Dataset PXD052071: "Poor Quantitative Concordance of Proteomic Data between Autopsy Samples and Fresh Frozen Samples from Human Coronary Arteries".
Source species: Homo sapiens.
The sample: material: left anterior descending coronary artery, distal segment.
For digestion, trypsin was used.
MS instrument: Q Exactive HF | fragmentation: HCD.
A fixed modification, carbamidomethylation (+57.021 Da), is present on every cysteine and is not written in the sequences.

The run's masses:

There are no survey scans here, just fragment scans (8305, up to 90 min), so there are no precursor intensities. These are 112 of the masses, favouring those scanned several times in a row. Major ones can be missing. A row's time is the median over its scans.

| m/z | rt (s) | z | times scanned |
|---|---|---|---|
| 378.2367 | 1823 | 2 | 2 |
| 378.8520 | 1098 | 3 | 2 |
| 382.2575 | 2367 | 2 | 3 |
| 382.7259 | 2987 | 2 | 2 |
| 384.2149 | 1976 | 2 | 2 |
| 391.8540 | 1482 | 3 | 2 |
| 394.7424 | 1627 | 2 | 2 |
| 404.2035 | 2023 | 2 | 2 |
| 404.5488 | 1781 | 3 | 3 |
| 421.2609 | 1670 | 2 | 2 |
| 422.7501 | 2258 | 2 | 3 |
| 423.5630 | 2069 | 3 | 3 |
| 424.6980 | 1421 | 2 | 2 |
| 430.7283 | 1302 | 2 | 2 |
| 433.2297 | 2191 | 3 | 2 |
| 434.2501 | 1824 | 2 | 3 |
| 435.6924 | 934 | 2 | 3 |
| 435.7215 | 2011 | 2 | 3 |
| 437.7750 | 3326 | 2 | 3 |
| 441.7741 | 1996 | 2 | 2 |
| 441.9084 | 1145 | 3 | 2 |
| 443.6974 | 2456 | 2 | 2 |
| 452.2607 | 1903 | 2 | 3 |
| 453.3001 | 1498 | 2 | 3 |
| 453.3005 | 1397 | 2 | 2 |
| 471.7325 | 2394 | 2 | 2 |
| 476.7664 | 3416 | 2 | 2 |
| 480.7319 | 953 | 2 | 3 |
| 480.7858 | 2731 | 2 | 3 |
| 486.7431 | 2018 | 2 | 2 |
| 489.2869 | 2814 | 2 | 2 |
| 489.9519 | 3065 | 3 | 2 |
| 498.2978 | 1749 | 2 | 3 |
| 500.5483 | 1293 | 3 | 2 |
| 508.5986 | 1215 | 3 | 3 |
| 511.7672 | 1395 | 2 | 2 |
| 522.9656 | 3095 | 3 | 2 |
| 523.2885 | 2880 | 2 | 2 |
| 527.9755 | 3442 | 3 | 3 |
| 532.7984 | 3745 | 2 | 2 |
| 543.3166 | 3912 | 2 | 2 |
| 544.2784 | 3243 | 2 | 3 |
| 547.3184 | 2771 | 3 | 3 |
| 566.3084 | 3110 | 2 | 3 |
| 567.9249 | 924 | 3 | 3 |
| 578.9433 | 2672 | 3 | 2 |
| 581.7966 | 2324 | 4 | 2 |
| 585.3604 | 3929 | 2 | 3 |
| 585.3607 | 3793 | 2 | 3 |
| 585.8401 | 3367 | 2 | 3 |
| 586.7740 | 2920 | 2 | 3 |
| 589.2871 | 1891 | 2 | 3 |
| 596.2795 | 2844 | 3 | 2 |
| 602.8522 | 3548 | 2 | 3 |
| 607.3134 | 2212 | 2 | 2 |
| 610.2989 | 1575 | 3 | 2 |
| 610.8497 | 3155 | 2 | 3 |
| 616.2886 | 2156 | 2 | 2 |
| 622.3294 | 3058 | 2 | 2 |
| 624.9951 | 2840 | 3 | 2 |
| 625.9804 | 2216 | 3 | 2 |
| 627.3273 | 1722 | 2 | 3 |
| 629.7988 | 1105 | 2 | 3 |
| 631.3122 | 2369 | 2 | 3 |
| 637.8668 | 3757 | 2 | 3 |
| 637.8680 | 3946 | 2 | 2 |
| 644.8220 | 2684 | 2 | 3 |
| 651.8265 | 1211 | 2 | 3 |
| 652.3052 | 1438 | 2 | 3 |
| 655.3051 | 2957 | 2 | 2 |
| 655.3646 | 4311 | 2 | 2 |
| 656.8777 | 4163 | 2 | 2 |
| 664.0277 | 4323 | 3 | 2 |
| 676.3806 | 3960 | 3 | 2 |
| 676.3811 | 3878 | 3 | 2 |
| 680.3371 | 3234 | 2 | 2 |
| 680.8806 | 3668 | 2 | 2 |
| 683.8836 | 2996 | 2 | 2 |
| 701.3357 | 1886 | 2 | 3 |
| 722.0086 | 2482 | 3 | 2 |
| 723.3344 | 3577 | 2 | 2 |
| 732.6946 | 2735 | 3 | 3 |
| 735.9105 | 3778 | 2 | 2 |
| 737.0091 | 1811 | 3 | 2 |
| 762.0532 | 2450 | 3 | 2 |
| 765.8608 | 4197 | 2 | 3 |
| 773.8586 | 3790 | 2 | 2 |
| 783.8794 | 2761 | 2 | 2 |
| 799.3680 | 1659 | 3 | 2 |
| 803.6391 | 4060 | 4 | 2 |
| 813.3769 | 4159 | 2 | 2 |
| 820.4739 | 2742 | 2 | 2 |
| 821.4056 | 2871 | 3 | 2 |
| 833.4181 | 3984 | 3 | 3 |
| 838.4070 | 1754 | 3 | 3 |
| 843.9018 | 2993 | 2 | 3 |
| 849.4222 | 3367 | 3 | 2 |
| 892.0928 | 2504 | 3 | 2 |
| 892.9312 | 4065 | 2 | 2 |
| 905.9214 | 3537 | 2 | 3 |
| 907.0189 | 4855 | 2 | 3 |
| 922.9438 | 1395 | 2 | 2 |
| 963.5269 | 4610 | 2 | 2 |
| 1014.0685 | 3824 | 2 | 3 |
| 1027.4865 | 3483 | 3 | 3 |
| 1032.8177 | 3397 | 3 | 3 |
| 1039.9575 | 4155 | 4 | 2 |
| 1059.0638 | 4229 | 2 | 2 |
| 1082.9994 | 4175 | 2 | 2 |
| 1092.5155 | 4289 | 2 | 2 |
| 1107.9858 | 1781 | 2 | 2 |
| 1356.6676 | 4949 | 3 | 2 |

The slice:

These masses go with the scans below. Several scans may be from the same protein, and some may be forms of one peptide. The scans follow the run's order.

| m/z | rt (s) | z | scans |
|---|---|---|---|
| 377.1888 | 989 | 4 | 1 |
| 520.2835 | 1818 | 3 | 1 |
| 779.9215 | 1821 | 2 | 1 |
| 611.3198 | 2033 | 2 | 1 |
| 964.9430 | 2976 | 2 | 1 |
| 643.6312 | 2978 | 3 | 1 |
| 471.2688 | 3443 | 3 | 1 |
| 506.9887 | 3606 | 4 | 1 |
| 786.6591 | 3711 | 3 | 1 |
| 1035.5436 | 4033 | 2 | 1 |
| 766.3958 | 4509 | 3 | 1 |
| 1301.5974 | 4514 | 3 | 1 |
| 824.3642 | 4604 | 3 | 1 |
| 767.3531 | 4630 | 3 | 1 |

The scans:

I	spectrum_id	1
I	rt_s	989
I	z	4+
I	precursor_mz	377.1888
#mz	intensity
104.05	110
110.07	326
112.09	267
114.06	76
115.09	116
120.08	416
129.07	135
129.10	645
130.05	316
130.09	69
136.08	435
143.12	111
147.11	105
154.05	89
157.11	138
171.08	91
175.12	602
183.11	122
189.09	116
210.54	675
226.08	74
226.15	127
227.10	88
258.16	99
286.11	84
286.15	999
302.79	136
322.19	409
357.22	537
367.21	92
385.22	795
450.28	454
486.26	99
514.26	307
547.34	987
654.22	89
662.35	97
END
Peptide: REVENSEDPKFR
Posterior probability: 99%
Fragment assignments: {"112.09": "imm R-NH3", "120.08": "imm F", "157.11": "y1-H2O", "175.12": "y1", "226.15": "internal PK", "258.16": "a2", "286.15": "b2", "322.19": "y2", "357.22": "a3", "367.21": "b3-H2O", "385.22": "b3", "450.28": "y3", "514.26": "b4", "547.34": "y4", "662.35": "y5"}

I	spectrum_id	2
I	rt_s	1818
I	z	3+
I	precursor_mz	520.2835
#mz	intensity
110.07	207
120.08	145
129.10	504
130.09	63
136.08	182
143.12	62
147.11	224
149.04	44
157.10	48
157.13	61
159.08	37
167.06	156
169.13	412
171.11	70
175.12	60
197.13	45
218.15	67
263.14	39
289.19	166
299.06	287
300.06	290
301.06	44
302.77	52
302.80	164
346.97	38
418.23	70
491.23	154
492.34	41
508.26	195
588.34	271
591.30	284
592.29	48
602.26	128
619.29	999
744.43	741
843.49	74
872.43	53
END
Peptide: YRGNQPVGVGLEAAK
Posterior probability: 99%
Fragment assignments: {"129.10": "y1-H2O", "130.09": "y1-NH3", "136.08": "imm Y", "143.12": "internal GL-CO", "147.11": "y1", "157.10": "internal VG", "169.13": "internal PV-CO", "171.11": "internal GL", "197.13": "internal PV", "218.15": "y2", "289.19": "y3", "418.23": "y4", "491.23": "b4", "588.34": "y6", "591.30": "a5", "602.26": "b5-NH3", "619.29": "b5", "744.43": "y8", "843.49": "y9", "872.43": "b8"}

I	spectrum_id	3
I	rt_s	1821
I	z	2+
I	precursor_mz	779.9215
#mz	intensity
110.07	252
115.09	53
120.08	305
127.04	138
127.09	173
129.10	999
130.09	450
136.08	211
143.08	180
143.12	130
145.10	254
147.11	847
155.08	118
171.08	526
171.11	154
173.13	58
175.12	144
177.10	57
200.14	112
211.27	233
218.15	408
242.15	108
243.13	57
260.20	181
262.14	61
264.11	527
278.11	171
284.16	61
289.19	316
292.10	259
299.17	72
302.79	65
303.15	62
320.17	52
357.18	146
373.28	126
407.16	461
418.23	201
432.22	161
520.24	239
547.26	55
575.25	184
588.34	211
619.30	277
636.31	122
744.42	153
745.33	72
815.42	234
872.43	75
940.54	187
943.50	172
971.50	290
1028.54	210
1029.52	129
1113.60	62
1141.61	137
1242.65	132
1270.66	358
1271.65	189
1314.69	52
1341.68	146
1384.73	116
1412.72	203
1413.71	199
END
Same neutral mass as scan 2, at another charge and at about the same time. Recurring here: that scan's b5, b8, y1, y2, y3, y4, y6 and y8.
Peptide: YRGNQPVGVGLEAAK
Posterior probability: 99%
Fragment assignments: {"129.10": "y1-H2O", "130.09": "y1-NH3", "136.08": "imm Y", "147.11": "y1", "200.14": "y2-H2O", "218.15": "y2", "289.19": "y3", "303.15": "b2-NH3", "320.17": "b2", "418.23": "y4", "588.34": "y6", "619.30": "b5", "744.42": "y8", "815.42": "b7", "872.43": "b8", "940.54": "y10", "971.50": "b9", "1028.54": "b10", "1141.61": "b11", "1242.65": "a12", "1270.66": "b12", "1341.68": "b13", "1384.73": "a14", "1412.72": "b14"}

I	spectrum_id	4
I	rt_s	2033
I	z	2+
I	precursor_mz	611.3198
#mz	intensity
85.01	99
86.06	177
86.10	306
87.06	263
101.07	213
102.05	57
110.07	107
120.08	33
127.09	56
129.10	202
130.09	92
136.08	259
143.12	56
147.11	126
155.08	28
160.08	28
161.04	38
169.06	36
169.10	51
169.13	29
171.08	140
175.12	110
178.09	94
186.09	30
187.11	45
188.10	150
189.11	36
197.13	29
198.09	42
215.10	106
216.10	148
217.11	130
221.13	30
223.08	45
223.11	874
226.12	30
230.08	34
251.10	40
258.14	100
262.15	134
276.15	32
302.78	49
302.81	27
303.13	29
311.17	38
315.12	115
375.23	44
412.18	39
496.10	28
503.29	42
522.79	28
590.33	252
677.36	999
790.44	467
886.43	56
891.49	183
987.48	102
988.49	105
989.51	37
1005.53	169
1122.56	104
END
Peptide: unassigned

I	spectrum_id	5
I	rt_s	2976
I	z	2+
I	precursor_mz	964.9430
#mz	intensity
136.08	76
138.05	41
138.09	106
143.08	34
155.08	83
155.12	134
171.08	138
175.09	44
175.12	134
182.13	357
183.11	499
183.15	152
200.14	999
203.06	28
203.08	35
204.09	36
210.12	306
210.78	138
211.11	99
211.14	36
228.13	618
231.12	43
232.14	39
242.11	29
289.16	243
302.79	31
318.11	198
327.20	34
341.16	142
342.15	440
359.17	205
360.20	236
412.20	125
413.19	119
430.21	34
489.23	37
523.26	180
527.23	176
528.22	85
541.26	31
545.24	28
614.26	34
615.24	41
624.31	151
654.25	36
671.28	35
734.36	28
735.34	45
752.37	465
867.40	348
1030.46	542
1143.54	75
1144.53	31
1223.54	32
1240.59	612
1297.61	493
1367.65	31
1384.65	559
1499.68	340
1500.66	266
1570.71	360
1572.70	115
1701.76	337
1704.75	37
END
Peptide: QVMADSGPIYDQTYAGGR
Posterior probability: 99%
Fragment assignments: {"136.08": "imm Y", "155.08": "internal GP", "175.09": "internal MA-CO", "175.12": "y1", "183.15": "internal PI-CO", "200.14": "a2", "203.06": "internal DS", "203.08": "internal MA", "210.12": "b2-H2O", "211.11": "b2-NH3", "211.14": "internal PI", "228.13": "b2", "231.12": "internal VM", "232.14": "y2", "242.11": "internal SGP", "289.16": "y3", "318.11": "internal MAD", "341.16": "b3-H2O", "342.15": "b3-NH3", "359.17": "b3", "360.20": "y4", "412.20": "b4-H2O", "413.19": "b4-NH3", "430.21": "b4", "489.23": "internal PIYD", "523.26": "y5", "527.23": "b5-H2O", "528.22": "b5-NH3", "545.24": "b5", "614.26": "b6-H2O", "615.24": "b6-NH3", "624.31": "y6", "671.28": "b7-H2O", "734.36": "y7-H2O", "735.34": "y7-NH3", "752.37": "y7", "867.40": "y8", "1030.46": "y9", "1143.54": "y10", "1240.59": "y11", "1297.61": "y12", "1384.65": "y13", "1499.68": "y14", "1570.71": "y15", "1701.76": "y16"}

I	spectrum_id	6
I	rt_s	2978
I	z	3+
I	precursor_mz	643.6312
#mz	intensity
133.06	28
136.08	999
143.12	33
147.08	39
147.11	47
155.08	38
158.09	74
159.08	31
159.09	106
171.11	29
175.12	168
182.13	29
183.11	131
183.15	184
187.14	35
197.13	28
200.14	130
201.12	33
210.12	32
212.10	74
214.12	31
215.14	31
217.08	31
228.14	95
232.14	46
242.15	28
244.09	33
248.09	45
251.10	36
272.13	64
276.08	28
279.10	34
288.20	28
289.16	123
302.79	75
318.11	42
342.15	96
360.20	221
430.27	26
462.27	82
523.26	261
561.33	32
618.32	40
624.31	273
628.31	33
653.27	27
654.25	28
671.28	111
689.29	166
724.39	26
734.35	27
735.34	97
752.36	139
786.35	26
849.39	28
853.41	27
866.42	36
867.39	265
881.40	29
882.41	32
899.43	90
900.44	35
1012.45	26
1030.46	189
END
The same neutral mass as scan 5, at another charge and at about the same time. The peaks in common include scan 5's y2, y3, y4, y5, y6, y7, y8 and y9.
Peptide: QVMADSGPIYDQTYAGGR
Posterior probability: 99%
Fragment assignments: {"136.08": "imm Y", "155.08": "internal GP", "158.09": "y1-NH3", "175.12": "y1", "200.14": "a2", "210.12": "b2-H2O", "228.14": "b2", "232.14": "y2", "244.09": "internal DQ", "251.10": "internal YD-CO", "272.13": "y3-NH3", "279.10": "internal YD", "289.16": "y3", "318.11": "internal MAD", "342.15": "b3-NH3", "360.20": "y4", "523.26": "y5", "624.31": "y6", "671.28": "b7-H2O", "689.29": "b7", "734.35": "y7-H2O", "735.34": "y7-NH3", "752.36": "y7", "786.35": "b8", "849.39": "y8-H2O", "867.39": "y8", "882.41": "b9-NH3", "899.43": "b9", "1012.45": "y9-H2O", "1030.46": "y9"}

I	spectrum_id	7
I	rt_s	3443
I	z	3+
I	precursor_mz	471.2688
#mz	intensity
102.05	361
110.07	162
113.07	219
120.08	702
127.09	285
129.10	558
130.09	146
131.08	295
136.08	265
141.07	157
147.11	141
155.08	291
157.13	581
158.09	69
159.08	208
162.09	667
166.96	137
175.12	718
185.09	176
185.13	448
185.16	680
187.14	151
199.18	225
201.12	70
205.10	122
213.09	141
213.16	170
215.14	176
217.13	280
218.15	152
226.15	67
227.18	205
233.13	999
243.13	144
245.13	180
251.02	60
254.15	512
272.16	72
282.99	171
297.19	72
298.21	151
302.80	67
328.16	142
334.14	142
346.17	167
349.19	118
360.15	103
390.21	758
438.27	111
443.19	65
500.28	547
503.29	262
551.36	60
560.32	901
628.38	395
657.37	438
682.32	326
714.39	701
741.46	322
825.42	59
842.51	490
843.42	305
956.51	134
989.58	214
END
Peptide: GTLLALEGPGLSQR
Posterior probability: 99%
Fragment assignments: {"102.05": "imm E", "131.08": "a2", "141.07": "b2-H2O", "158.09": "y1-NH3", "159.08": "b2", "175.12": "y1", "254.15": "b3-H2O", "272.16": "b3", "298.21": "internal LLA", "349.19": "y7-NH3++", "390.21": "y3", "438.27": "b5-H2O", "503.29": "y4", "551.36": "b6-H2O", "560.32": "y5", "657.37": "y6", "714.39": "y7", "825.42": "y8-H2O", "956.51": "y9"}

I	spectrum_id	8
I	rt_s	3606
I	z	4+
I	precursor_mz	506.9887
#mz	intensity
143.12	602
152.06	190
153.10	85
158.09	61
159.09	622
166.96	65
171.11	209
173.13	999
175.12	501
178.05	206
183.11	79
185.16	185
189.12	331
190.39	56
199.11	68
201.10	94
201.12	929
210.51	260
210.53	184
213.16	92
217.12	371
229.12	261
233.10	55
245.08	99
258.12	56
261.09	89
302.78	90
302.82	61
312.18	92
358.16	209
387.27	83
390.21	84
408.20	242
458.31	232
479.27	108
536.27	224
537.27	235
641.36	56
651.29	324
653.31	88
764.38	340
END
Peptide: SIMEPMSLDAWLDSHHR
Posterior probability: 90%
Fragment assignments: {"158.09": "y1-NH3", "159.09": "imm W", "173.13": "a2", "175.12": "y1", "183.11": "b2-H2O", "201.12": "b2", "229.12": "internal LD", "233.10": "internal ME-CO", "258.12": "internal AW", "261.09": "internal ME", "312.18": "y2", "536.27": "y4", "651.29": "y5", "764.38": "y6"}

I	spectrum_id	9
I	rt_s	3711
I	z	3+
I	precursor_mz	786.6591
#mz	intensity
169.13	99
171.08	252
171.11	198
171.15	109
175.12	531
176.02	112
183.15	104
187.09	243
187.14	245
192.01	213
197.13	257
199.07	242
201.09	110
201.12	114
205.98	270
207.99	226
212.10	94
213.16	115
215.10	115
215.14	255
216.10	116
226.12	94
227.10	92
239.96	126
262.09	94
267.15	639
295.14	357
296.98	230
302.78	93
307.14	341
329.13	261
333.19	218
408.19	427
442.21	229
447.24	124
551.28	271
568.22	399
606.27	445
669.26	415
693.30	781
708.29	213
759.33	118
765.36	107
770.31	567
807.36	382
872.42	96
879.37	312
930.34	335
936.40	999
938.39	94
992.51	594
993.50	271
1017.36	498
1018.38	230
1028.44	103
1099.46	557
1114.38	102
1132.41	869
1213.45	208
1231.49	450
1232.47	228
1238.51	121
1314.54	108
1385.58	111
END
Peptide: FFAEN(deam)ETWVVDSCTTCTCK as its M+2 isotope
Posterior probability: 85%
Fragment assignments: {"267.15": "a2", "295.14": "b2", "307.14": "y2", "408.19": "y3", "568.22": "y4", "669.26": "y5", "770.31": "y6", "930.34": "y7", "1017.36": "y8", "1114.38": "y9-H2O", "1132.41": "y9", "1213.45": "y10-H2O", "1231.49": "y10"}

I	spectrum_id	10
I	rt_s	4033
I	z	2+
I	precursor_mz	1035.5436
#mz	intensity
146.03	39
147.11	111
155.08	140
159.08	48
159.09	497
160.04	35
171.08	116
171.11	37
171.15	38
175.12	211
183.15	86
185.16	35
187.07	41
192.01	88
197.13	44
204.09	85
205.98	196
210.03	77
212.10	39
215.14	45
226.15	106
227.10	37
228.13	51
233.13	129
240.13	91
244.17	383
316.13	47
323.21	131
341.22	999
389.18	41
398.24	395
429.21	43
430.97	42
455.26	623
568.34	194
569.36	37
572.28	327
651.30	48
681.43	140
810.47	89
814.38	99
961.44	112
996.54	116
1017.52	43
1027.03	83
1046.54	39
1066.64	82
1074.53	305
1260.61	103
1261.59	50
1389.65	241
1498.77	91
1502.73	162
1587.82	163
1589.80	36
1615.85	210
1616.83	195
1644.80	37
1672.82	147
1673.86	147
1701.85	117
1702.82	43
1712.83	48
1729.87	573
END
Peptide: RVSNDNQFLWELIGGPPK
Posterior probability: 99%
Fragment assignments: {"147.11": "y1", "155.08": "internal GP", "159.09": "imm W", "171.11": "internal IG", "212.10": "internal GGP", "226.15": "y2-H2O", "228.13": "internal IGG", "244.17": "y2", "316.13": "internal WE", "323.21": "y3-H2O", "341.22": "y3", "398.24": "y4", "429.21": "internal LWE", "455.26": "y5", "568.34": "y6", "572.28": "b5", "681.43": "y7", "810.47": "y8", "814.38": "b7", "961.44": "b8", "996.54": "y9", "1027.03": "precursor-NH3++", "1046.54": "a9", "1074.53": "b9", "1260.61": "b10", "1389.65": "b11", "1502.73": "b12", "1712.83": "b15-NH3", "1729.87": "b15"}

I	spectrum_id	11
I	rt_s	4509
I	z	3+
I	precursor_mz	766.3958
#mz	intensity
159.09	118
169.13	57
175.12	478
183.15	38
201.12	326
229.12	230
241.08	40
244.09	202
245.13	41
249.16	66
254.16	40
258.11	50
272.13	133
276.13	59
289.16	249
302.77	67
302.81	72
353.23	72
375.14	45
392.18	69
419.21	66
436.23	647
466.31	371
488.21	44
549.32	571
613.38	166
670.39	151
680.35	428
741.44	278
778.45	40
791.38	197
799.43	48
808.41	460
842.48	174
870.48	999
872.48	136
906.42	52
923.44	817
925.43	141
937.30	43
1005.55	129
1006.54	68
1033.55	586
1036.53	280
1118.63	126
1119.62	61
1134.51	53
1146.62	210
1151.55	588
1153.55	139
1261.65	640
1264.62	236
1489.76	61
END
Peptide: RPVLFQEYLDIDQMIFNR
Posterior probability: 99%
Fragment assignments: {"175.12": "y1", "201.12": "internal LD-CO", "229.12": "internal LD", "244.09": "internal DQ", "245.13": "internal MI", "254.16": "b2", "258.11": "internal QE", "272.13": "y2-NH3", "276.13": "internal FQ", "289.16": "y2", "353.23": "b3", "375.14": "internal DQM", "392.18": "internal YLD", "419.21": "y3-NH3", "436.23": "y3", "466.31": "b4", "488.21": "internal IDQM", "549.32": "y4", "613.38": "b5", "680.35": "y5", "741.44": "b6", "791.38": "y6-NH3", "808.41": "y6", "842.48": "a7", "870.48": "b7", "906.42": "y7-NH3", "923.44": "y7", "1005.55": "a8", "1033.55": "b8", "1036.53": "y8", "1118.63": "a9", "1134.51": "y9-NH3", "1146.62": "b9", "1151.55": "y9", "1261.65": "b10", "1264.62": "y10", "1489.76": "b12"}

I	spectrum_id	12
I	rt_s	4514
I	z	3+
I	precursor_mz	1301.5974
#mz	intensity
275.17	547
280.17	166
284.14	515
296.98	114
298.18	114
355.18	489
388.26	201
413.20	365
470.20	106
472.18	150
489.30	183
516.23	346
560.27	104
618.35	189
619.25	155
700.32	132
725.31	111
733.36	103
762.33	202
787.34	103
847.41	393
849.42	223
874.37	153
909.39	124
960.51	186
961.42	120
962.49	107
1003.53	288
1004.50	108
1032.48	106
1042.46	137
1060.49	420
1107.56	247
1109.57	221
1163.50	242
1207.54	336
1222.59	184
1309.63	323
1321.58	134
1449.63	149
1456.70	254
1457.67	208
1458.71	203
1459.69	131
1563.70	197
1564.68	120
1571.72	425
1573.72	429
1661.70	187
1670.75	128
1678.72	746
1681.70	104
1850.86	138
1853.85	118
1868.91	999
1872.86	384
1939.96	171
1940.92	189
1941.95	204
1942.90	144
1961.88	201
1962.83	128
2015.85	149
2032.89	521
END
Peptide: KEEEPSSSSVFNQNDPWAPTVDFSDFINN(deam)ETIAGK as its M+2 isotope
Posterior probability: 85%
Also possible: KEEEPSSSSVFNQNDPWAPTVDFSDFIN(deam)NETIAGK as its M+2 isotope, 5%
Fragment assignments (top candidate): {"275.17": "y3", "280.17": "internal PTV-H2O", "284.14": "internal PW", "298.18": "internal PTV", "355.18": "internal PWA", "388.26": "y4", "413.20": "internal PTVD", "470.20": "internal DPWA", "472.18": "internal NQND", "489.30": "y5", "516.23": "b4", "618.35": "y6", "700.32": "b6", "733.36": "y7", "787.34": "b7", "847.41": "y8", "874.37": "b8", "960.51": "y9", "961.42": "b9", "1032.48": "a10", "1042.46": "b10-H2O", "1060.49": "b10", "1107.56": "y10", "1207.54": "b11", "1222.59": "y11", "1309.63": "y12", "1321.58": "b12", "1449.63": "b13", "1456.70": "y13", "1563.70": "b14", "1571.72": "y14", "1661.70": "b15-NH3", "1678.72": "b15", "1850.86": "y17-H2O", "1868.91": "y17", "1939.96": "y18", "1961.88": "b17", "2015.85": "b18-NH3", "2032.89": "b18"}

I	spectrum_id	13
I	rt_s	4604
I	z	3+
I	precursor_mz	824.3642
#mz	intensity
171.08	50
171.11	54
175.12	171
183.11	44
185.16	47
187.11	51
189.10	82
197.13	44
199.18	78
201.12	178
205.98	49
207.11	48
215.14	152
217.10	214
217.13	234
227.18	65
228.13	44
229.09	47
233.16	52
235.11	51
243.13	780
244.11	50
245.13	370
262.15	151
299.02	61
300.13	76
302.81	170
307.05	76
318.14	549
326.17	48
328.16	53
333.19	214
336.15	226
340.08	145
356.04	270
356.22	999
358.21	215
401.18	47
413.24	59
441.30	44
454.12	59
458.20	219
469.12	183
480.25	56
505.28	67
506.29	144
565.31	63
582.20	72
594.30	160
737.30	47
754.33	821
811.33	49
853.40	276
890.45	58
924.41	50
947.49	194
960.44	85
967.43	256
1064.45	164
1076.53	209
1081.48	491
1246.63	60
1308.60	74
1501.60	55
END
Peptide: FSTM(ox)P(ox)FLFCNINNVCNFASR
Posterior probability: 35%
Fragment assignments: {"175.12": "y1", "207.11": "a2", "217.10": "b2-H2O", "228.13": "internal NI", "229.09": "internal NN", "235.11": "b2", "245.13": "y2-NH3", "262.15": "y2", "318.14": "b3-H2O", "328.16": "internal NNV", "333.19": "y3", "336.15": "b3", "480.25": "y4", "594.30": "y5", "737.30": "y6-NH3", "754.33": "y6", "853.40": "y7", "967.43": "y8", "1064.45": "y9-NH3", "1081.48": "y9", "1308.60": "y11"}

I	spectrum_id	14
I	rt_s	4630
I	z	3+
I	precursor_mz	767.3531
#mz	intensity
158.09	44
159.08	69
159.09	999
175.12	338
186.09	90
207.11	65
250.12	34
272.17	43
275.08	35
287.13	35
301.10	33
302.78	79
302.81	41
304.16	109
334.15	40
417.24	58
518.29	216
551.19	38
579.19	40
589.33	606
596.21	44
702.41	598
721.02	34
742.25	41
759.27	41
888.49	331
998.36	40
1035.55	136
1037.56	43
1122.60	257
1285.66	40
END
Peptide: GTCNYYANAYSFWLATIER
Posterior probability: 99%
Fragment assignments: {"158.09": "y1-NH3", "159.08": "b2", "159.09": "imm W", "175.12": "y1", "186.09": "internal AN", "275.08": "internal CN", "287.13": "y2-NH3", "301.10": "b3-H2O", "304.16": "y2", "334.15": "internal FW", "417.24": "y3", "518.29": "y4", "579.19": "b5-NH3", "589.33": "y5", "596.21": "b5", "702.41": "y6", "742.25": "b6-NH3", "759.27": "b6", "888.49": "y7", "998.36": "b9-NH3", "1035.55": "y8", "1122.60": "y9", "1285.66": "y10"}

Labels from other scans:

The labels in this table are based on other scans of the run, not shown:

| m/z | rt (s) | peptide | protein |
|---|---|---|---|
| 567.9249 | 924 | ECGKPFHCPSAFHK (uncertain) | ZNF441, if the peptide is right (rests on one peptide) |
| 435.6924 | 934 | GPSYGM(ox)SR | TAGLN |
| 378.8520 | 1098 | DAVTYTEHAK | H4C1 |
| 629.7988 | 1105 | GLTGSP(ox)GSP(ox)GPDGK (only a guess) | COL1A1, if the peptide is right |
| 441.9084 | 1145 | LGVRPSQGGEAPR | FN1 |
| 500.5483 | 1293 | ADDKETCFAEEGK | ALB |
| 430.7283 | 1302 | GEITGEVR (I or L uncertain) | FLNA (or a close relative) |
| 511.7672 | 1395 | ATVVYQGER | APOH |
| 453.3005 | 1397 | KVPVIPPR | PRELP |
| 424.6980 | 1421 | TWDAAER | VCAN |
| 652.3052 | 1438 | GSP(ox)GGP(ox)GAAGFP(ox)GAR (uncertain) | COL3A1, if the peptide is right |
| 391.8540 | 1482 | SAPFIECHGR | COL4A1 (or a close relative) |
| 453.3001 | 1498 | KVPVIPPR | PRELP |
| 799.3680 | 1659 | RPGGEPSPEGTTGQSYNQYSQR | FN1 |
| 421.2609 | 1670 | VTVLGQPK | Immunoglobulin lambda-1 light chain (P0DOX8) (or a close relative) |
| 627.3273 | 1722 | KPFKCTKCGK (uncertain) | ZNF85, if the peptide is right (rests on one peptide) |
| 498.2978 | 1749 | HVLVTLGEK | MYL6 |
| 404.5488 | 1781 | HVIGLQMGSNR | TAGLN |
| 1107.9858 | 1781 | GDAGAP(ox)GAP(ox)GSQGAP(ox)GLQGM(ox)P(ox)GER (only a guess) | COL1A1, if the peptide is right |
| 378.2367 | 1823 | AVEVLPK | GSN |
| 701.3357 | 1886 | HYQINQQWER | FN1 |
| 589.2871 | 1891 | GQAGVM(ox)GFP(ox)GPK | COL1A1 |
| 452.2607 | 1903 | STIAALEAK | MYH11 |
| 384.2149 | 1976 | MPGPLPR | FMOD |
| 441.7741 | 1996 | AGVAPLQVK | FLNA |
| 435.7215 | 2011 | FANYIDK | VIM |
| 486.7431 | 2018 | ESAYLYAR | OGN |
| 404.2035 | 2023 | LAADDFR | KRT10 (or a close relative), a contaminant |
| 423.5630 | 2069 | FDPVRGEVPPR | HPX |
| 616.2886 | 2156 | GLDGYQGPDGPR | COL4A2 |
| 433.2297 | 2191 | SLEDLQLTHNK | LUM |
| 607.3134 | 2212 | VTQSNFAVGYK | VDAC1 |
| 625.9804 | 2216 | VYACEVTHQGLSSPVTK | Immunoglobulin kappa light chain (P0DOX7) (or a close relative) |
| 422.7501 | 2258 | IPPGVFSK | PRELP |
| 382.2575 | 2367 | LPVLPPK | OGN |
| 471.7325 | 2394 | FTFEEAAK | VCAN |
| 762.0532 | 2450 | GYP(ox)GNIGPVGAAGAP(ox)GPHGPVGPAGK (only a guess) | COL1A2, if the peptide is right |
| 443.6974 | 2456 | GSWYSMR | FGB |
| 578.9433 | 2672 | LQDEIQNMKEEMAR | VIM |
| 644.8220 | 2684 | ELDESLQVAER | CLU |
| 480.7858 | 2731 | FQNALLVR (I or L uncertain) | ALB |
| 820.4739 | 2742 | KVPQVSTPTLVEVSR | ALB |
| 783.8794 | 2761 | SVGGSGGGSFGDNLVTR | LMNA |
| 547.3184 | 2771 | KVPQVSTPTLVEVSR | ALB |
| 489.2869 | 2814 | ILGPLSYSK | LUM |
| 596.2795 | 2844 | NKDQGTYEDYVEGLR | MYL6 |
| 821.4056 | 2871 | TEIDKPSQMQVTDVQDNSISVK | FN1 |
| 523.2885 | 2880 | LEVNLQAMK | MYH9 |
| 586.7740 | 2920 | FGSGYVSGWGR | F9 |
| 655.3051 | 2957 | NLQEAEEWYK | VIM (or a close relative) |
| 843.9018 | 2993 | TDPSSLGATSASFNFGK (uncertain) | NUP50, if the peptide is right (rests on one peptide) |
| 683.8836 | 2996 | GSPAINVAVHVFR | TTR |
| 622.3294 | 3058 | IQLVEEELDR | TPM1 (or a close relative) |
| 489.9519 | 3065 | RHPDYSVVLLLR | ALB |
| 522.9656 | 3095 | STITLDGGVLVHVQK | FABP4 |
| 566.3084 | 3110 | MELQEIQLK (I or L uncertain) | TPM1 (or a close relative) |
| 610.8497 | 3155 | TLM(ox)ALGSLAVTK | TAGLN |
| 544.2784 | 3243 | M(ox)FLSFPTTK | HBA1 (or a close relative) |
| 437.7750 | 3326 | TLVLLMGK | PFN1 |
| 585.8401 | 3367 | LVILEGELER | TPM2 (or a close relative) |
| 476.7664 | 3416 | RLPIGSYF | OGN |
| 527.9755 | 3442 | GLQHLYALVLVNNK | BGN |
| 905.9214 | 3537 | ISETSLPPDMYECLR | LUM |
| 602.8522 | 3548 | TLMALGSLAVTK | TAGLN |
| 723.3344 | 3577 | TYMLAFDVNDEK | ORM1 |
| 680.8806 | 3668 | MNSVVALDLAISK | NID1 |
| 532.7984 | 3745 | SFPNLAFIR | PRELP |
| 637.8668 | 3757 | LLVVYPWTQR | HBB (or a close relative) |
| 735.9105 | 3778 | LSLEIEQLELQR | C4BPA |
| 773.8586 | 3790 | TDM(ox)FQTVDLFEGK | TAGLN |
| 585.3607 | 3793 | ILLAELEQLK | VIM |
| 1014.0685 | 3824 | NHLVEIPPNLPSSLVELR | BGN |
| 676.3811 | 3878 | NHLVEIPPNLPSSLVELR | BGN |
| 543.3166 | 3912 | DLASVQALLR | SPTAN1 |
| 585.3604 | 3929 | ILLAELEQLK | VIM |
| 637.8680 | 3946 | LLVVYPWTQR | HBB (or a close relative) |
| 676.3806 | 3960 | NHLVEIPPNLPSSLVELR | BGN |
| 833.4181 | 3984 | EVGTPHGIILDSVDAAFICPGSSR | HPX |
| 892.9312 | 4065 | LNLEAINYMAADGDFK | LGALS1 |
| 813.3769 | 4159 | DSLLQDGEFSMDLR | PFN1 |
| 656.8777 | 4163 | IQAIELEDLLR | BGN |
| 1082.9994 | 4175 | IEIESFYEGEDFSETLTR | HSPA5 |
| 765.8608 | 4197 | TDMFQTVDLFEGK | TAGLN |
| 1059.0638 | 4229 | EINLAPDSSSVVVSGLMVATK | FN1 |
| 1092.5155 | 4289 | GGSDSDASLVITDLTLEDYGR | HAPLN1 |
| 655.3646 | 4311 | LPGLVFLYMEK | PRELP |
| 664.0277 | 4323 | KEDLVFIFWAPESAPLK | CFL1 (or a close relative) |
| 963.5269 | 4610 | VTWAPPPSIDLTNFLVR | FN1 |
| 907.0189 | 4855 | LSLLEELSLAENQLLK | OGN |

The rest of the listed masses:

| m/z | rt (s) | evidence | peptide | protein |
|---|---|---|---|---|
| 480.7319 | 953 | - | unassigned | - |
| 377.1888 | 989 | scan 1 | REVENSEDPKFR | VCL |
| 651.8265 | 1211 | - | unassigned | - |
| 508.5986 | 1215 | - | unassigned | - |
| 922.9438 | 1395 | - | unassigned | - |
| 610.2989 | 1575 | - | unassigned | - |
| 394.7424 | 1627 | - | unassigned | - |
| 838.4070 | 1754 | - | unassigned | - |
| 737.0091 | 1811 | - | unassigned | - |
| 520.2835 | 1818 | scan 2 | YRGNQPVGVGLEAAK | THBS2 |
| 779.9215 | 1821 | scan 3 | YRGNQPVGVGLEAAK | THBS2 |
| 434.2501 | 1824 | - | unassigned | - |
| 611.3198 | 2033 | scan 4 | unassigned | - |
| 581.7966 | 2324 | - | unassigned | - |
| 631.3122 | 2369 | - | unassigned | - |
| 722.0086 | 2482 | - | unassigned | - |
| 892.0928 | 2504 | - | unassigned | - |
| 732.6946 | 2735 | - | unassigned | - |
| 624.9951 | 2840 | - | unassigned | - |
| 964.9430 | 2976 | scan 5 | QVMADSGPIYDQTYAGGR | THBS2 |
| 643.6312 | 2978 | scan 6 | QVMADSGPIYDQTYAGGR | THBS2 |
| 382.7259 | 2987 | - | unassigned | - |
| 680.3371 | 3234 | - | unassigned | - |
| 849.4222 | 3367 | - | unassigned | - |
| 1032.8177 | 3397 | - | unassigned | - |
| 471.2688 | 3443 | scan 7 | GTLLALEGPGLSQR | THBS2 |
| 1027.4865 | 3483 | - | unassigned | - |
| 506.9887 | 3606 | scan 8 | SIMEPMSLDAWLDSHHR | HAAO |
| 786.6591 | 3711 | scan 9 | FFAEN(deam)ETWVVDSCTTCTCK as its M+2 isotope | THBS2 |
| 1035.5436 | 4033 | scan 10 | RVSNDNQFLWELIGGPPK | THBS2 |
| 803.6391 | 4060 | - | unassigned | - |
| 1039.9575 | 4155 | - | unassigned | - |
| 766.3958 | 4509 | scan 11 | RPVLFQEYLDIDQMIFNR | AOC3 |
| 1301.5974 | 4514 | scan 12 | KEEEPSSSSVFNQNDPWAPTVDFSDFINN(deam)ETIAGK as its M+2 isotope | AOC3 |
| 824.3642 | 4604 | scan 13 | FSTM(ox)P(ox)FLFCNINNVCNFASR (only a guess) | COL4A1, if the peptide is right |
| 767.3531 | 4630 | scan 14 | GTCNYYANAYSFWLATIER | COL4A1 |
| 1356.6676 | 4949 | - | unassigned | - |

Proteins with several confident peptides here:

- Scans 2, 3, 5, 6, 7, 9 and 10: 5 peptides of Thrombospondin-2 (THBS2, P35442). These scans cover residues 98-111, 296-313, 326-344, 626-640 and 1132-1149 of its 1172 residues.
- Scans 11 and 12: 2 peptides of Amine oxidase [copper-containing] 3 (AOC3, Q16853). These scans cover residues 169-186 and 638-672 of its 763 residues.